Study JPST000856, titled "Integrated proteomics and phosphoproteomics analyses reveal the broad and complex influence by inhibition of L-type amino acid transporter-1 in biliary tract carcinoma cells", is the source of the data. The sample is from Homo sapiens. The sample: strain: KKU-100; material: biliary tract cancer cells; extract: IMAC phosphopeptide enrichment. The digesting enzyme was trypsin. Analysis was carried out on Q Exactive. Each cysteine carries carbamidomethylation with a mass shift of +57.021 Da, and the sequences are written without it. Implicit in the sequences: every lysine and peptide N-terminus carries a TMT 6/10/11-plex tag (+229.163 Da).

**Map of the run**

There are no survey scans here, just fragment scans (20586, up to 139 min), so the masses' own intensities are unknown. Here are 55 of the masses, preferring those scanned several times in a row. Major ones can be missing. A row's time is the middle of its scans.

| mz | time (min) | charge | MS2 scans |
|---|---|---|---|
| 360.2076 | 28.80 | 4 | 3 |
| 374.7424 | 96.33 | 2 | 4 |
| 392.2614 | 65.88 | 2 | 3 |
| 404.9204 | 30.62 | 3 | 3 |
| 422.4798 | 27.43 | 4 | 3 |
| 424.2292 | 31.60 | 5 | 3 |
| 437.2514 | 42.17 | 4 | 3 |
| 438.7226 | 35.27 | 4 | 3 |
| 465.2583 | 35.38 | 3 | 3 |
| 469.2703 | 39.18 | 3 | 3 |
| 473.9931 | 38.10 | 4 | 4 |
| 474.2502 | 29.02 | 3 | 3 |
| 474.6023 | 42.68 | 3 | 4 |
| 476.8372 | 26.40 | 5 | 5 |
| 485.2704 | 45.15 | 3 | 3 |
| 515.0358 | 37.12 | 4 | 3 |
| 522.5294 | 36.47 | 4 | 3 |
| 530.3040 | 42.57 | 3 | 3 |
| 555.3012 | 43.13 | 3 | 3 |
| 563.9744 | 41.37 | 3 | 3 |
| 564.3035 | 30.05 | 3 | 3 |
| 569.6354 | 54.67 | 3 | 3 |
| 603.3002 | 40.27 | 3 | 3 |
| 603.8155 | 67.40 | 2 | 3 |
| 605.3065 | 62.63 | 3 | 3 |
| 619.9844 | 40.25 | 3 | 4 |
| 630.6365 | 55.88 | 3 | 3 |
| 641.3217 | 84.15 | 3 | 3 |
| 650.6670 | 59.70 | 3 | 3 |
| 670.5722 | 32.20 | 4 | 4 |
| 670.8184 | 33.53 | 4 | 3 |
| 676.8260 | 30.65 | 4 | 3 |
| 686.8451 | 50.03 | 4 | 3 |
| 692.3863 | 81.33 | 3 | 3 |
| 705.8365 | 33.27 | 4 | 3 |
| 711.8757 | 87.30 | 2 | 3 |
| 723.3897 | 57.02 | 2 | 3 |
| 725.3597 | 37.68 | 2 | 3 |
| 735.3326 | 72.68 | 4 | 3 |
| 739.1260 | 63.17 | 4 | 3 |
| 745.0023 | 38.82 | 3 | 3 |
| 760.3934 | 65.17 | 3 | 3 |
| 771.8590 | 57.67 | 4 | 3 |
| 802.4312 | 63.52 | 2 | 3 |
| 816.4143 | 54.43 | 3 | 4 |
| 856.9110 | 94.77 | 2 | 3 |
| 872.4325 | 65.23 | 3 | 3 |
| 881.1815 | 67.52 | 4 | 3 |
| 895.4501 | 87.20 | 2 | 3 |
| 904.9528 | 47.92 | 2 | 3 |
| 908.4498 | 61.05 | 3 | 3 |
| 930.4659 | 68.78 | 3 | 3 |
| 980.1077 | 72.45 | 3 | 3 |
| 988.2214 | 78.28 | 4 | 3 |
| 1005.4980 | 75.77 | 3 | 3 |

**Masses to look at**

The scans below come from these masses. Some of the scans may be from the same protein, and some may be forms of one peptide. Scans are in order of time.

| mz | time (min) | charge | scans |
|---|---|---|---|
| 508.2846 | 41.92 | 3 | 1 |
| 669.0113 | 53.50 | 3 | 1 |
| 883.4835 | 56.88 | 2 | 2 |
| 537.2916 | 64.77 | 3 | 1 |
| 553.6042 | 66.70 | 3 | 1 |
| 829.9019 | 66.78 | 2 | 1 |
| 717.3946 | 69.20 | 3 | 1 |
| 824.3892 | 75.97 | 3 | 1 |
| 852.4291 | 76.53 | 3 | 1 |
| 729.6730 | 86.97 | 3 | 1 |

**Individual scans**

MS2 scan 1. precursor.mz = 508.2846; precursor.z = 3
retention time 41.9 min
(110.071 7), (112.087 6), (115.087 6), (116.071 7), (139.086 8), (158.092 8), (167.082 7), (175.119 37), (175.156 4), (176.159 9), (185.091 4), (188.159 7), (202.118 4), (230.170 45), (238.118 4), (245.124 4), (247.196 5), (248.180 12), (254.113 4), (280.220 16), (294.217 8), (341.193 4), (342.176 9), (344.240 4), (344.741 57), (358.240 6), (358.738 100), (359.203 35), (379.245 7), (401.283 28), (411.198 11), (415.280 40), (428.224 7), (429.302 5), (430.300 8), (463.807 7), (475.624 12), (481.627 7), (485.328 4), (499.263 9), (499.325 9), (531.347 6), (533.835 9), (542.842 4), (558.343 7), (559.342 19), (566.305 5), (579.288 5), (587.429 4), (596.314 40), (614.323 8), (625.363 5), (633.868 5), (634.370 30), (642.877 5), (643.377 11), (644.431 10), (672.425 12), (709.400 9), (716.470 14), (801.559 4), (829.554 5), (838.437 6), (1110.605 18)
Candidate: KEIPAS[Phospho]PSR, near certain
Ion assignments:
(110.071 7) = ?, (112.087 6) = imm. R-NH3, (115.087 6) = ?, (116.071 7) = ?, (139.086 8) = ?, (158.092 8) = y1-NH3, (167.082 7) = PS-H2O internal, (175.119 37) = y1, (175.156 4) = ?, (176.159 9) = ?, (185.091 4) = PS internal, (188.159 7) = ?, (202.118 4) = ?, (230.170 45) = tag ion, (238.118 4) = ?, (245.124 4) = y2-NH3, (247.196 5) = ?, (248.180 12) = ?, (254.113 4) = ?, (280.220 16) = ?, (294.217 8) = b1 2+, (341.193 4) = y3-H2O, (342.176 9) = y3-NH3, (344.240 4) = ?, (344.741 57) = ?, (358.240 6) = ?, (358.738 100) = b2 2+, (359.203 35) = y3, (379.245 7) = ?, (401.283 28) = ?, (411.198 11) = ?, (415.280 40) = b3 2+, (428.224 7) = y4-H3PO4, (429.302 5) = ?, (430.300 8) = ?, (463.807 7) = b4 2+, (475.624 12) = p-H3PO4 3+, (481.627 7) = ?, (485.328 4) = ?, (499.263 9) = y5-H3PO4, (499.325 9) = b5 2+, (531.347 6) = ?, (533.835 9) = b6-H3PO4 2+, (542.842 4) = ?, (558.343 7) = ?, (559.342 19) = ?, (566.305 5) = ?, (579.288 5) = ?, (587.429 4) = b1, (596.314 40) = y6-H3PO4, (614.323 8) = ?, (625.363 5) = ?, (633.868 5) = ?, (634.370 30) = ?, (642.877 5) = ?, (643.377 11) = ?, (644.431 10) = ?, (672.425 12) = ?, (709.400 9) = y7-H3PO4, (716.470 14) = b2, (801.559 4) = a3, (829.554 5) = b3, (838.437 6) = y8-H3PO4, (1110.605 18) = ?

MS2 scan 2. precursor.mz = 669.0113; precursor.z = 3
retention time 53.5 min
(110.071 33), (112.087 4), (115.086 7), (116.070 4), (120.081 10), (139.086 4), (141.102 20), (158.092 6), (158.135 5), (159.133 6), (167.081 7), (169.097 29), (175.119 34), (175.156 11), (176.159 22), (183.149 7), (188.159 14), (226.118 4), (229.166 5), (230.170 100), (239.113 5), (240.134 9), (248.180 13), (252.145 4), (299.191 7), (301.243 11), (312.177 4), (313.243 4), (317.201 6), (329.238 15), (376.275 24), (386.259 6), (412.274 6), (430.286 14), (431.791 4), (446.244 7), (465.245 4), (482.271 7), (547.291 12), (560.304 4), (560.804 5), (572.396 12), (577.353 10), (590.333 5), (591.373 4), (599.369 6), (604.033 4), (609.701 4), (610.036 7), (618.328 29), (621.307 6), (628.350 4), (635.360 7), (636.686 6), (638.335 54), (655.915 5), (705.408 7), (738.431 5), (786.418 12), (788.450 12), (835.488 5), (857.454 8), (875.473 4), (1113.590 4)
Candidate: VTFQT[Phospho]PLRDPQTHR, near certain
Ion assignments:
(110.071 33) = imm. H, (112.087 4) = imm. R-NH3, (115.086 7) = ?, (116.070 4) = ?, (120.081 10) = imm. F, (139.086 4) = ?, (141.102 20) = ?, (158.092 6) = y1-NH3, (158.135 5) = ?, (159.133 6) = ?, (167.081 7) = ?, (169.097 29) = ?, (175.119 34) = y1, (175.156 11) = ?, (176.159 22) = ?, (183.149 7) = ?, (188.159 14) = ?, (226.118 4) = ?, (229.166 5) = ?, (230.170 100) = tag ion, (239.113 5) = ?, (240.134 9) = ?, (248.180 13) = ?, (252.145 4) = ?, (299.191 7) = ?, (301.243 11) = a1, (312.177 4) = y2, (313.243 4) = ?, (317.201 6) = ?, (329.238 15) = b1, (376.275 24) = ?, (386.259 6) = ?, (412.274 6) = b2-H2O, (430.286 14) = b2, (431.791 4) = ?, (446.244 7) = ?, (465.245 4) = ?, (482.271 7) = PLRD internal, (547.291 12) = ?, (560.304 4) = y9 2+, (560.804 5) = y9 2+ 13C, (572.396 12) = ?, (577.353 10) = b3, (590.333 5) = ?, (591.373 4) = ?, (599.369 6) = ?, (604.033 4) = ?, (609.701 4) = ?, (610.036 7) = ?, (618.328 29) = ?, (621.307 6) = y5-NH3, (628.350 4) = ?, (635.360 7) = b9-H3PO4 2+, (636.686 6) = ?, (638.335 54) = y5, (655.915 5) = ?, (705.408 7) = b4, (738.431 5) = ?, (786.418 12) = ?, (788.450 12) = b5-H3PO4, (835.488 5) = ?, (857.454 8) = ?, (875.473 4) = ?, (1113.590 4) = ?

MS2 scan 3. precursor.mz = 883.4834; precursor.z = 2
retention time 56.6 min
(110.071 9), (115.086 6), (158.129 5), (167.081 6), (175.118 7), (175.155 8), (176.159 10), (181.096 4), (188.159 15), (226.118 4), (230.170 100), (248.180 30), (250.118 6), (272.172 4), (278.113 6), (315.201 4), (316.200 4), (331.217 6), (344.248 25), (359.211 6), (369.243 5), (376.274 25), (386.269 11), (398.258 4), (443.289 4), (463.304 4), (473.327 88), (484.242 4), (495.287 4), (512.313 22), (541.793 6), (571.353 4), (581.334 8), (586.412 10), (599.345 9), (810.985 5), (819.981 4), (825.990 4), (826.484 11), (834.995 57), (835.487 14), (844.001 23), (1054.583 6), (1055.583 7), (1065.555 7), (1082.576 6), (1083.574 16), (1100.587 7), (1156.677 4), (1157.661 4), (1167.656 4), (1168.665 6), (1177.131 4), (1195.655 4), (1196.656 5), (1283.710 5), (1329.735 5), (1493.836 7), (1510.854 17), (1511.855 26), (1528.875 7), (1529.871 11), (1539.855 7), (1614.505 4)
Candidate: RGS[Phospho]SPGSLEIPK, very likely; alternatively RGSS[Phospho]PGSLEIPK, long shot
The site of the modification is ambiguous.
Ion assignments, taking the likeliest candidate:
(110.071 9) = ?, (115.086 6) = ?, (158.129 5) = ?, (167.081 6) = ?, (175.118 7) = ?, (175.155 8) = ?, (176.159 10) = ?, (181.096 4) = ?, (188.159 15) = ?, (226.118 4) = ?, (230.170 100) = tag ion, (248.180 30) = ?, (250.118 6) = ?, (272.172 4) = ?, (278.113 6) = ?, (315.201 4) = ?, (316.200 4) = ?, (331.217 6) = ?, (344.248 25) = ?, (359.211 6) = ?, (369.243 5) = ?, (376.274 25) = y1, (386.269 11) = b1, (398.258 4) = ?, (443.289 4) = b2, (463.304 4) = ?, (473.327 88) = y2, (484.242 4) = ?, (495.287 4) = ?, (512.313 22) = b3-H3PO4, (541.793 6) = b9-H3PO4 2+, (571.353 4) = ?, (581.334 8) = ?, (586.412 10) = y3, (599.345 9) = b4-H3PO4, (810.985 5) = ?, (819.981 4) = ?, (825.990 4) = ?, (826.484 11) = ?, (834.995 57) = ?, (835.487 14) = ?, (844.001 23) = ?, (1054.583 6) = ?, (1055.583 7) = ?, (1065.555 7) = ?, (1082.576 6) = b9-H3PO4, (1083.574 16) = ?, (1100.587 7) = ?, (1156.677 4) = y9, (1157.661 4) = ?, (1167.656 4) = ?, (1168.665 6) = ?, (1177.131 4) = ?, (1195.655 4) = b10-H3PO4, (1196.656 5) = b10-H3PO4 13C, (1283.710 5) = ?, (1329.735 5) = ?, (1493.836 7) = ?, (1510.854 17) = ?, (1511.855 26) = ?, (1528.875 7) = ?, (1529.871 11) = ?, (1539.855 7) = ?, (1614.505 4) = ?

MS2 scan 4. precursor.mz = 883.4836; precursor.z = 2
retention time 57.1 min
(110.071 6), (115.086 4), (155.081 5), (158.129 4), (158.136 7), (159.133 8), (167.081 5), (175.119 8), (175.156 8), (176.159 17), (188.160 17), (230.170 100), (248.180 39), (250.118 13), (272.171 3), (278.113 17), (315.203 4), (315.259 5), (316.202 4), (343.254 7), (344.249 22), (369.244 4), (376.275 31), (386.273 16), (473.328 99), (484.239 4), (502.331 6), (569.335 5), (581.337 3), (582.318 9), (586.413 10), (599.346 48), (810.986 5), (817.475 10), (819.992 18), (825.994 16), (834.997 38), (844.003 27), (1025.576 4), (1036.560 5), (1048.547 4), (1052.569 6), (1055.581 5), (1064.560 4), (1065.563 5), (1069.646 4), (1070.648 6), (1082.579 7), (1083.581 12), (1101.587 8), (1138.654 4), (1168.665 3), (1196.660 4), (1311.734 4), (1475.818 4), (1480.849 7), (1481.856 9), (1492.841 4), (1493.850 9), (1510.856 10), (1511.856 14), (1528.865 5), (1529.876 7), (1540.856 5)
The same precursor as scan 3. A modification may sit on another residue here, which would move the fragments between the two sites. Shared peaks include scan 3's b1, y1, y2 and y3.
Candidate: RGSS[Phospho]PGSLEIPK, very likely; alternatively RGS[Phospho]SPGSLEIPK, long shot
The site of the modification is ambiguous.
Ion assignments, taking the likeliest candidate:
(110.071 6) = ?, (115.086 4) = ?, (155.081 5) = ?, (158.129 4) = ?, (158.136 7) = ?, (159.133 8) = ?, (167.081 5) = ?, (175.119 8) = ?, (175.156 8) = ?, (176.159 17) = ?, (188.160 17) = ?, (230.170 100) = tag ion, (248.180 39) = ?, (250.118 13) = ?, (272.171 3) = ?, (278.113 17) = ?, (315.203 4) = ?, (315.259 5) = ?, (316.202 4) = ?, (343.254 7) = ?, (344.249 22) = ?, (369.244 4) = ?, (376.275 31) = y1, (386.273 16) = b1, (473.328 99) = y2, (484.239 4) = PGSLE internal, (502.331 6) = a3, (569.335 5) = ?, (581.337 3) = ?, (582.318 9) = ?, (586.413 10) = y3, (599.346 48) = b4-H3PO4, (810.986 5) = ?, (817.475 10) = ?, (819.992 18) = ?, (825.994 16) = ?, (834.997 38) = ?, (844.003 27) = ?, (1025.576 4) = ?, (1036.560 5) = ?, (1048.547 4) = ?, (1052.569 6) = ?, (1055.581 5) = ?, (1064.560 4) = ?, (1065.563 5) = ?, (1069.646 4) = y8, (1070.648 6) = ?, (1082.579 7) = b9-H3PO4, (1083.581 12) = ?, (1101.587 8) = ?, (1138.654 4) = ?, (1168.665 3) = ?, (1196.660 4) = ?, (1311.734 4) = ?, (1475.818 4) = ?, (1480.849 7) = ?, (1481.856 9) = ?, (1492.841 4) = ?, (1493.850 9) = ?, (1510.856 10) = ?, (1511.856 14) = ?, (1528.865 5) = ?, (1529.876 7) = ?, (1540.856 5) = ?

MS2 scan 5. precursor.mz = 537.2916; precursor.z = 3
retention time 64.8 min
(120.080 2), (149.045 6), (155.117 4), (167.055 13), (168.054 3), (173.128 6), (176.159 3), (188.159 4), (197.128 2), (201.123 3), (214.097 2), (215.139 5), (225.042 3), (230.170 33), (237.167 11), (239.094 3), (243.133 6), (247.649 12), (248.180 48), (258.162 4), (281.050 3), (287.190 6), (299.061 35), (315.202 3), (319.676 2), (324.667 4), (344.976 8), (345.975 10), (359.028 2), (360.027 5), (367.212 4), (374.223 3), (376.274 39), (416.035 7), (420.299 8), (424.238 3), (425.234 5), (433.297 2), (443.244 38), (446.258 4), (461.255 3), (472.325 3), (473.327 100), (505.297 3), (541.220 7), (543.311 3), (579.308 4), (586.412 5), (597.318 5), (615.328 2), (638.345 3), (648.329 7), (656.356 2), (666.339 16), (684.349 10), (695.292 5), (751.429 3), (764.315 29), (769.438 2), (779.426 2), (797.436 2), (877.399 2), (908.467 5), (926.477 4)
Relative to scan 3, the neutral mass is about 156.10 Da lighter. Shared peaks include scan 3's y1, y2 and y3. Shifted by that mass: scan 3's b2 to 287.190 (b1 here).
Candidate: GSS[Phospho]PGSLEIPK, near certain
Ion assignments:
(120.080 2) = ?, (149.045 6) = ?, (155.117 4) = ?, (167.055 13) = ?, (168.054 3) = ?, (173.128 6) = SL-CO internal, (176.159 3) = ?, (188.159 4) = ?, (197.128 2) = ?, (201.123 3) = SL internal, (214.097 2) = ?, (215.139 5) = LE-CO internal, (225.042 3) = ?, (230.170 33) = tag ion, (237.167 11) = y2 2+, (239.094 3) = ?, (243.133 6) = LE internal, (247.649 12) = ?, (248.180 48) = ?, (258.162 4) = ?, (281.050 3) = ?, (287.190 6) = b1, (299.061 35) = ?, (315.202 3) = ?, (319.676 2) = ?, (324.667 4) = ?, (344.976 8) = ?, (345.975 10) = ?, (359.028 2) = ?, (360.027 5) = ?, (367.212 4) = ?, (374.223 3) = b2, (376.274 39) = y1, (416.035 7) = ?, (420.299 8) = ?, (424.238 3) = ?, (425.234 5) = ?, (433.297 2) = ?, (443.244 38) = b3-H3PO4, (446.258 4) = ?, (461.255 3) = ?, (472.325 3) = ?, (473.327 100) = y2, (505.297 3) = ?, (541.220 7) = b3, (543.311 3) = ?, (579.308 4) = ?, (586.412 5) = y3, (597.318 5) = b5-H3PO4, (615.328 2) = ?, (638.345 3) = ?, (648.329 7) = ?, (656.356 2) = ?, (666.339 16) = ?, (684.349 10) = b6-H3PO4, (695.292 5) = b5, (751.429 3) = ?, (764.315 29) = b6-H2O, (769.438 2) = ?, (779.426 2) = ?, (797.436 2) = b7-H3PO4, (877.399 2) = b7-H2O, (908.467 5) = ?, (926.477 4) = b8-H3PO4

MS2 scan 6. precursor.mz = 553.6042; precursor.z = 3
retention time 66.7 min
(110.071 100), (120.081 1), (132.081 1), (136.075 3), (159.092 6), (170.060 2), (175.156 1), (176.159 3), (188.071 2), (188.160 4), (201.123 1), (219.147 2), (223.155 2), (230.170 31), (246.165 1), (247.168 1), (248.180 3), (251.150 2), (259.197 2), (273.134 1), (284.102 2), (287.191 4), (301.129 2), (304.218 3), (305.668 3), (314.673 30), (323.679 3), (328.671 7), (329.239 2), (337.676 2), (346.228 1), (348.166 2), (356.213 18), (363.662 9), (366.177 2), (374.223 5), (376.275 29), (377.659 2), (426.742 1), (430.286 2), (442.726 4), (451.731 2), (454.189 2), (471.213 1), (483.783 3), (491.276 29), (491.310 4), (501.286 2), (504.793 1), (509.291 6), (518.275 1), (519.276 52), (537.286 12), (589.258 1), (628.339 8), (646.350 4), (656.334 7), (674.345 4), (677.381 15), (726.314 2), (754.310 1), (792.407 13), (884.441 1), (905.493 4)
Candidate: GS[Phospho]YHLDWDK, near certain
Ion assignments:
(110.071 100) = imm. H, (120.081 1) = ?, (132.081 1) = ?, (136.075 3) = imm. Y, (159.092 6) = imm. W, (170.060 2) = ?, (175.156 1) = ?, (176.159 3) = ?, (188.071 2) = ?, (188.160 4) = ?, (201.123 1) = ?, (219.147 2) = ?, (223.155 2) = HL-CO internal, (230.170 31) = tag ion, (246.165 1) = ?, (247.168 1) = ?, (248.180 3) = ?, (251.150 2) = HL internal, (259.197 2) = a1, (273.134 1) = YH-CO internal, (284.102 2) = ?, (287.191 4) = b1, (301.129 2) = YH internal, (304.218 3) = ?, (305.668 3) = ?, (314.673 30) = ?, (323.679 3) = ?, (328.671 7) = b4-H3PO4 2+, (329.239 2) = ?, (337.676 2) = ?, (346.228 1) = ?, (348.166 2) = ?, (356.213 18) = b2-H3PO4, (363.662 9) = ?, (366.177 2) = HLD internal, (374.223 5) = ?, (376.275 29) = y1, (377.659 2) = b4 2+, (426.742 1) = ?, (430.286 2) = ?, (442.726 4) = b6-H3PO4 2+, (451.731 2) = ?, (454.189 2) = b2, (471.213 1) = ?, (483.783 3) = ?, (491.276 29) = ?, (491.310 4) = ?, (501.286 2) = ?, (504.793 1) = ?, (509.291 6) = ?, (518.275 1) = ?, (519.276 52) = b3-H3PO4, (537.286 12) = ?, (589.258 1) = a3, (628.339 8) = ?, (646.350 4) = ?, (656.334 7) = b4-H3PO4, (674.345 4) = ?, (677.381 15) = y3, (726.314 2) = a4, (754.310 1) = b4, (792.407 13) = y4, (884.441 1) = b6-H3PO4, (905.493 4) = y5

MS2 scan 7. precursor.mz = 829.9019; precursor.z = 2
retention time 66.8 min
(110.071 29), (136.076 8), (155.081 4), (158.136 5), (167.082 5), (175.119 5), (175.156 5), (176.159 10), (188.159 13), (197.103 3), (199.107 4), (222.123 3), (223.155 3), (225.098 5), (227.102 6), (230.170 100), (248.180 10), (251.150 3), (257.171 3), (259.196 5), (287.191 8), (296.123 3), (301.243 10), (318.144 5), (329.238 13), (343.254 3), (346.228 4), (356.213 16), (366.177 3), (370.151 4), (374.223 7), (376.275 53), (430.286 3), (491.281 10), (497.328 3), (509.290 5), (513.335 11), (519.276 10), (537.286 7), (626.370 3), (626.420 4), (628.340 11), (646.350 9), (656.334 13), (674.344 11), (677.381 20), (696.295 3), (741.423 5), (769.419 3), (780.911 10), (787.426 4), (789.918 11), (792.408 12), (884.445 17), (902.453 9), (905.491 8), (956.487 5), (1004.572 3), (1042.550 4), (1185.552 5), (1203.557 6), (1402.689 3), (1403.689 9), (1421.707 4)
Same neutral mass as scan 6, at another charge and at about the same time. Recurring here: scan 6's b1, y1, y3, y4 and y5.
Candidate: GS[Phospho]YHLDWDK, near certain
Ion assignments:
(110.071 29) = imm. H, (136.076 8) = imm. Y, (155.081 4) = ?, (158.136 5) = ?, (167.082 5) = ?, (175.119 5) = ?, (175.156 5) = ?, (176.159 10) = ?, (188.159 13) = ?, (197.103 3) = ?, (199.107 4) = ?, (222.123 3) = ?, (223.155 3) = ?, (225.098 5) = ?, (227.102 6) = ?, (230.170 100) = tag ion, (248.180 10) = ?, (251.150 3) = ?, (257.171 3) = ?, (259.196 5) = a1, (287.191 8) = b1, (296.123 3) = ?, (301.243 10) = ?, (318.144 5) = ?, (329.238 13) = ?, (343.254 3) = ?, (346.228 4) = ?, (356.213 16) = b2-H3PO4, (366.177 3) = HLD internal, (370.151 4) = ?, (374.223 7) = ?, (376.275 53) = y1, (430.286 3) = ?, (491.281 10) = ?, (497.328 3) = ?, (509.290 5) = ?, (513.335 11) = ?, (519.276 10) = b3-H3PO4, (537.286 7) = ?, (626.370 3) = ?, (626.420 4) = ?, (628.340 11) = ?, (646.350 9) = ?, (656.334 13) = b4-H3PO4, (674.344 11) = ?, (677.381 20) = y3, (696.295 3) = ?, (741.423 5) = ?, (769.419 3) = b5-H3PO4, (780.911 10) = p-H3PO4 2+, (787.426 4) = ?, (789.918 11) = ?, (792.408 12) = y4, (884.445 17) = b6-H3PO4, (902.453 9) = ?, (905.491 8) = y5, (956.487 5) = ?, (1004.572 3) = ?, (1042.550 4) = y6, (1185.552 5) = b8-H3PO4, (1203.557 6) = ?, (1402.689 3) = ?, (1403.689 9) = ?, (1421.707 4) = ?

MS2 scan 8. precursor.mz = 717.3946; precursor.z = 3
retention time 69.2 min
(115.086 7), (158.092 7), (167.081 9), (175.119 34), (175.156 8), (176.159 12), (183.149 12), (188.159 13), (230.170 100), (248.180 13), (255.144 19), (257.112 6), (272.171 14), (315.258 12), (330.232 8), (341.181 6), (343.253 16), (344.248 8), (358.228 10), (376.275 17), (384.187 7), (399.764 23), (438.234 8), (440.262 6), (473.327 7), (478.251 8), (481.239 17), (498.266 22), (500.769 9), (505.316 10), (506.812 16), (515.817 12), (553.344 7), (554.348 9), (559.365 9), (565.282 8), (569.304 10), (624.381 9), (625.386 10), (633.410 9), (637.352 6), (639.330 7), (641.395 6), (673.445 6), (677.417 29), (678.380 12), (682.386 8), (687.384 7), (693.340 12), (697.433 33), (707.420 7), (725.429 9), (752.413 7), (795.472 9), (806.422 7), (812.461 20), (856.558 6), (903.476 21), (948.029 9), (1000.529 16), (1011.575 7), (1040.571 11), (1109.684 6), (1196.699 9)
Candidate: QKT[Phospho]VDIDDAQILPR, near certain
Ion assignments:
(115.086 7) = ?, (158.092 7) = y1-NH3, (167.081 9) = ?, (175.119 34) = y1, (175.156 8) = ?, (176.159 12) = ?, (183.149 12) = ?, (188.159 13) = ?, (230.170 100) = tag ion, (248.180 13) = ?, (255.144 19) = y2-NH3, (257.112 6) = ?, (272.171 14) = y2, (315.258 12) = ?, (330.232 8) = a1, (341.181 6) = ?, (343.253 16) = ?, (344.248 8) = ?, (358.228 10) = b1, (376.275 17) = ?, (384.187 7) = ?, (399.764 23) = b3-H3PO4 2+, (438.234 8) = ?, (440.262 6) = ?, (473.327 7) = ?, (478.251 8) = ?, (481.239 17) = ?, (498.266 22) = ?, (500.769 9) = ?, (505.316 10) = ?, (506.812 16) = b5-H3PO4 2+, (515.817 12) = ?, (553.344 7) = ?, (554.348 9) = ?, (559.365 9) = ?, (565.282 8) = ?, (569.304 10) = ?, (624.381 9) = ?, (625.386 10) = ?, (633.410 9) = ?, (637.352 6) = ?, (639.330 7) = ?, (641.395 6) = ?, (673.445 6) = ?, (677.417 29) = ?, (678.380 12) = b8-H3PO4 2+, (682.386 8) = ?, (687.384 7) = ?, (693.340 12) = ?, (697.433 33) = y6, (707.420 7) = ?, (725.429 9) = ?, (752.413 7) = ?, (795.472 9) = ?, (806.422 7) = ?, (812.461 20) = y7, (856.558 6) = ?, (903.476 21) = ?, (948.029 9) = ?, (1000.529 16) = ?, (1011.575 7) = ?, (1040.571 11) = y9, (1109.684 6) = ?, (1196.699 9) = ?

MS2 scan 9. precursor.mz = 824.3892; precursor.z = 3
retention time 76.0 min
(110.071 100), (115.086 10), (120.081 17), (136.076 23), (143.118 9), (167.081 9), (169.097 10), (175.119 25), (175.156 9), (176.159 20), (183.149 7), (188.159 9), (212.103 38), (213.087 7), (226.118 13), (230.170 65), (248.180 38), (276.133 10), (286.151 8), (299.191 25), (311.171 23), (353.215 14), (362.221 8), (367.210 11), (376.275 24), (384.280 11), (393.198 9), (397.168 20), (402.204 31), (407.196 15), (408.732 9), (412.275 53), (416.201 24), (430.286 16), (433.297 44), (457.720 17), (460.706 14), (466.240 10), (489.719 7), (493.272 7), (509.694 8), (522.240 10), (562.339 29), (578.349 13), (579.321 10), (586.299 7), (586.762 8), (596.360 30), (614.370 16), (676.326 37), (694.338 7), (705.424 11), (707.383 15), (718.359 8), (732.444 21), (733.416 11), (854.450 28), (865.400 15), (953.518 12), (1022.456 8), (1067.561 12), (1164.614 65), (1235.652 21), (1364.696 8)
Candidate: S[Phospho]LPSHM[Oxidation]EEAPNVFQLYQR, near certain
Ion assignments:
(110.071 100) = imm. H, (115.086 10) = ?, (120.081 17) = imm. F, (136.076 23) = imm. Y, (143.118 9) = ?, (167.081 9) = ?, (169.097 10) = AP internal, (175.119 25) = y1, (175.156 9) = ?, (176.159 20) = ?, (183.149 7) = ?, (188.159 9) = ?, (212.103 38) = PN internal, (213.087 7) = ?, (226.118 13) = ?, (230.170 65) = tag ion, (248.180 38) = ?, (276.133 10) = FQ internal, (286.151 8) = y2-NH3, (299.191 25) = ?, (311.171 23) = PNV internal, (353.215 14) = ?, (362.221 8) = ?, (367.210 11) = b5-H3PO4 2+, (376.275 24) = ?, (384.280 11) = ?, (393.198 9) = ?, (397.168 20) = b1, (402.204 31) = ?, (407.196 15) = b5-H2O 2+, (408.732 9) = ?, (412.275 53) = b2-H3PO4, (416.201 24) = b5 2+, (430.286 16) = ?, (433.297 44) = ?, (457.720 17) = ?, (460.706 14) = ?, (466.240 10) = y3, (489.719 7) = b6 2+, (493.272 7) = ?, (509.694 8) = ?, (522.240 10) = ?, (562.339 29) = ?, (578.349 13) = ?, (579.321 10) = y4, (586.299 7) = PNVFQ internal, (586.762 8) = ?, (596.360 30) = b4-H3PO4, (614.370 16) = ?, (676.326 37) = b4-H2O, (694.338 7) = b4, (705.424 11) = ?, (707.383 15) = y5, (718.359 8) = ?, (732.444 21) = ?, (733.416 11) = b5-H3PO4, (854.450 28) = y6, (865.400 15) = ?, (953.518 12) = y7, (1022.456 8) = ?, (1067.561 12) = y8, (1164.614 65) = y9, (1235.652 21) = y10, (1364.696 8) = y11

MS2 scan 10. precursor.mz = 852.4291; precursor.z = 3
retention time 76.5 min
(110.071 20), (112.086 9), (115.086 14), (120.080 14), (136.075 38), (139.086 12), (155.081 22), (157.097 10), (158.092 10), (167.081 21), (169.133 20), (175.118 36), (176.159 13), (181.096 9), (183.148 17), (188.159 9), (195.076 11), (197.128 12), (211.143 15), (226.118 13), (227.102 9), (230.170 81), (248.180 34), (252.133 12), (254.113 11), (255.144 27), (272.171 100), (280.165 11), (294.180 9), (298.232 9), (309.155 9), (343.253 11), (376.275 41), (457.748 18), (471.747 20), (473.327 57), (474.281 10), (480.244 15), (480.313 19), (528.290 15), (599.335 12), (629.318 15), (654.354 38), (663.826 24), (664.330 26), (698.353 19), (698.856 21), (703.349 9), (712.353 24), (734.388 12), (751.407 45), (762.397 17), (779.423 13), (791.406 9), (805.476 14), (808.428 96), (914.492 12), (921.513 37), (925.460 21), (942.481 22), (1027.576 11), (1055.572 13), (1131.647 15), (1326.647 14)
Candidate: RETYYLSDS[Phospho]PLLGPPVGEPR, near certain
Ion assignments:
(110.071 20) = ?, (112.086 9) = imm. R-NH3, (115.086 14) = ?, (120.080 14) = ?, (136.075 38) = imm. Y, (139.086 12) = ?, (155.081 22) = GP internal, (157.097 10) = VG internal, (158.092 10) = y1-NH3, (167.081 21) = ?, (169.133 20) = PV-CO internal, (175.118 36) = y1, (176.159 13) = ?, (181.096 9) = ?, (183.148 17) = PL-CO internal, (188.159 9) = ?, (195.076 11) = ?, (197.128 12) = PV internal, (211.143 15) = PL internal, (226.118 13) = ?, (227.102 9) = EP internal, (230.170 81) = tag ion, (248.180 34) = ?, (252.133 12) = GPP internal, (254.113 11) = ?, (255.144 27) = y2-NH3, (272.171 100) = y2, (280.165 11) = ?, (294.180 9) = PPV internal, (298.232 9) = ?, (309.155 9) = ?, (343.253 11) = ?, (376.275 41) = ?, (457.748 18) = ?, (471.747 20) = b5 2+, (473.327 57) = ?, (474.281 10) = ?, (480.244 15) = PPVGE internal, (480.313 19) = ?, (528.290 15) = b6 2+, (599.335 12) = b3-NH3, (629.318 15) = b8 2+, (654.354 38) = y6, (663.826 24) = b9-H3PO4 2+, (664.330 26) = b9-H3PO4 2+ 13C, (698.353 19) = ?, (698.856 21) = ?, (703.349 9) = ?, (712.353 24) = b10-H3PO4 2+, (734.388 12) = y7-NH3, (751.407 45) = y7, (762.397 17) = b4-NH3, (779.423 13) = b4, (791.406 9) = y8-NH3, (805.476 14) = ?, (808.428 96) = y8, (914.492 12) = a5, (921.513 37) = y9, (925.460 21) = b5-NH3, (942.481 22) = b5, (1027.576 11) = a6, (1055.572 13) = b6, (1131.647 15) = y11, (1326.647 14) = b9-H3PO4

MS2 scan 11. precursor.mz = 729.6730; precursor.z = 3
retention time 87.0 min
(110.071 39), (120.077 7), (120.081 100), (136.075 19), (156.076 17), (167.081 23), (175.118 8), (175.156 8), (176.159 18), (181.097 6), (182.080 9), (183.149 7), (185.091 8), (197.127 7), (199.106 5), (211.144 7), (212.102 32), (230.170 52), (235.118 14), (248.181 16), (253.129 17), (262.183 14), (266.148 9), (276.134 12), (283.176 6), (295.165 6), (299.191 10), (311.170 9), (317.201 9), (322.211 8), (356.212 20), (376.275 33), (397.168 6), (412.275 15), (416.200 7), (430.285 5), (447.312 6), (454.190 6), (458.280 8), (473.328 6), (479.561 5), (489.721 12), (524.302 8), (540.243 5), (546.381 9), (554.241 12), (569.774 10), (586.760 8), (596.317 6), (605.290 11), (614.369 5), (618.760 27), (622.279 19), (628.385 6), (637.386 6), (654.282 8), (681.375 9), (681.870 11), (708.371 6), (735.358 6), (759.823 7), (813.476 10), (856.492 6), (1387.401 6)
Relative to scan 9, the neutral mass is about 284.15 Da lighter. Shared peaks include scan 9's b5 2+ and b6 2+. Moved by the same mass: that scan's y4 to 295.165 (y2 here).
Candidate: SLPS[Phospho]HM[Oxidation]EEAPNVFQLY, very likely
Ion assignments:
(110.071 39) = imm. H, (120.077 7) = ?, (120.081 100) = imm. F, (136.075 19) = imm. Y, (156.076 17) = ?, (167.081 23) = ?, (175.118 8) = ?, (175.156 8) = ?, (176.159 18) = ?, (181.097 6) = ?, (182.080 9) = y1, (183.149 7) = ?, (185.091 8) = ?, (197.127 7) = ?, (199.106 5) = ?, (211.144 7) = ?, (212.102 32) = ?, (230.170 52) = tag ion, (235.118 14) = ?, (248.181 16) = ?, (253.129 17) = ?, (262.183 14) = ?, (266.148 9) = ?, (276.134 12) = ?, (283.176 6) = ?, (295.165 6) = y2, (299.191 10) = ?, (311.170 9) = PNV internal, (317.201 9) = b1, (322.211 8) = ?, (356.212 20) = ?, (376.275 33) = ?, (397.168 6) = ?, (412.275 15) = b2-H2O, (416.200 7) = b5 2+, (430.285 5) = b2, (447.312 6) = ?, (454.190 6) = ?, (458.280 8) = ?, (473.328 6) = ?, (479.561 5) = ?, (489.721 12) = b6 2+, (524.302 8) = ?, (540.243 5) = ?, (546.381 9) = ?, (554.241 12) = b7 2+, (569.774 10) = b8-H3PO4 2+, (586.760 8) = ?, (596.317 6) = ?, (605.290 11) = b9-H3PO4 2+, (614.369 5) = ?, (618.760 27) = b8 2+, (622.279 19) = ?, (628.385 6) = ?, (637.386 6) = ?, (654.282 8) = b9 2+, (681.375 9) = ?, (681.870 11) = ?, (708.371 6) = ?, (735.358 6) = ?, (759.823 7) = b11 2+, (813.476 10) = ?, (856.492 6) = ?, (1387.401 6) = ?

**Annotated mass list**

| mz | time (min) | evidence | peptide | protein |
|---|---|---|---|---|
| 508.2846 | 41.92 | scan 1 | KEIPAS[Phospho]PSR | GTSE1 |
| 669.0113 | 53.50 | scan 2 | VTFQT[Phospho]PLRDPQTHR | TACC3 |
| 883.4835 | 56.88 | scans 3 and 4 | RGS[Phospho]SPGSLEIPK (site uncertain) | RALGAPA1 |
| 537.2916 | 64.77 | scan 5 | GSS[Phospho]PGSLEIPK | RALGAPA1 |
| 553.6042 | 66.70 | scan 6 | GS[Phospho]YHLDWDK | TACC3 |
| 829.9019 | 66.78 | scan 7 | GS[Phospho]YHLDWDK | TACC3 |
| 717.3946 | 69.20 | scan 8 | QKT[Phospho]VDIDDAQILPR | RALGAPA1 |
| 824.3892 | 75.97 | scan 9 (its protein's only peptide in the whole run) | S[Phospho]LPSHM[Oxidation]EEAPNVFQLYQR | VPS13D (rests on one peptide) |
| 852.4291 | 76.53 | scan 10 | RETYYLSDS[Phospho]PLLGPPVGEPR | GTSE1 |
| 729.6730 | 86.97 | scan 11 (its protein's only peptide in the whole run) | SLPS[Phospho]HM[Oxidation]EEAPNVFQLY | VPS13D (rests on one peptide) |

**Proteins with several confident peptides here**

- Scans 1 and 10: 2 peptides of G2 and S phase-expressed protein 1 (GTSE1, Q9NYZ3). These scans cover residues 163-182 and 257-265 of its 739 residues.
- Scans 2, 6 and 7: 2 peptides of Transforming acidic coiled-coil-containing protein 3 (TACC3, Q9Y6A5). These scans cover residues 55-68 and 401-409 of its 838 residues.
- Scans 3, 4, 5 and 8: 3 peptides of Ral GTPase-activating protein subunit alpha-1 (RALGAPA1, Q6GYQ0). These scans cover residues 752-765 and 858-869 of its 2036 residues.
- Scans 9 and 11: 2 peptides of Intermembrane lipid transfer protein VPS13D (VPS13D, Q5THJ4). These scans cover residues 1724-1741 of its 4388 residues.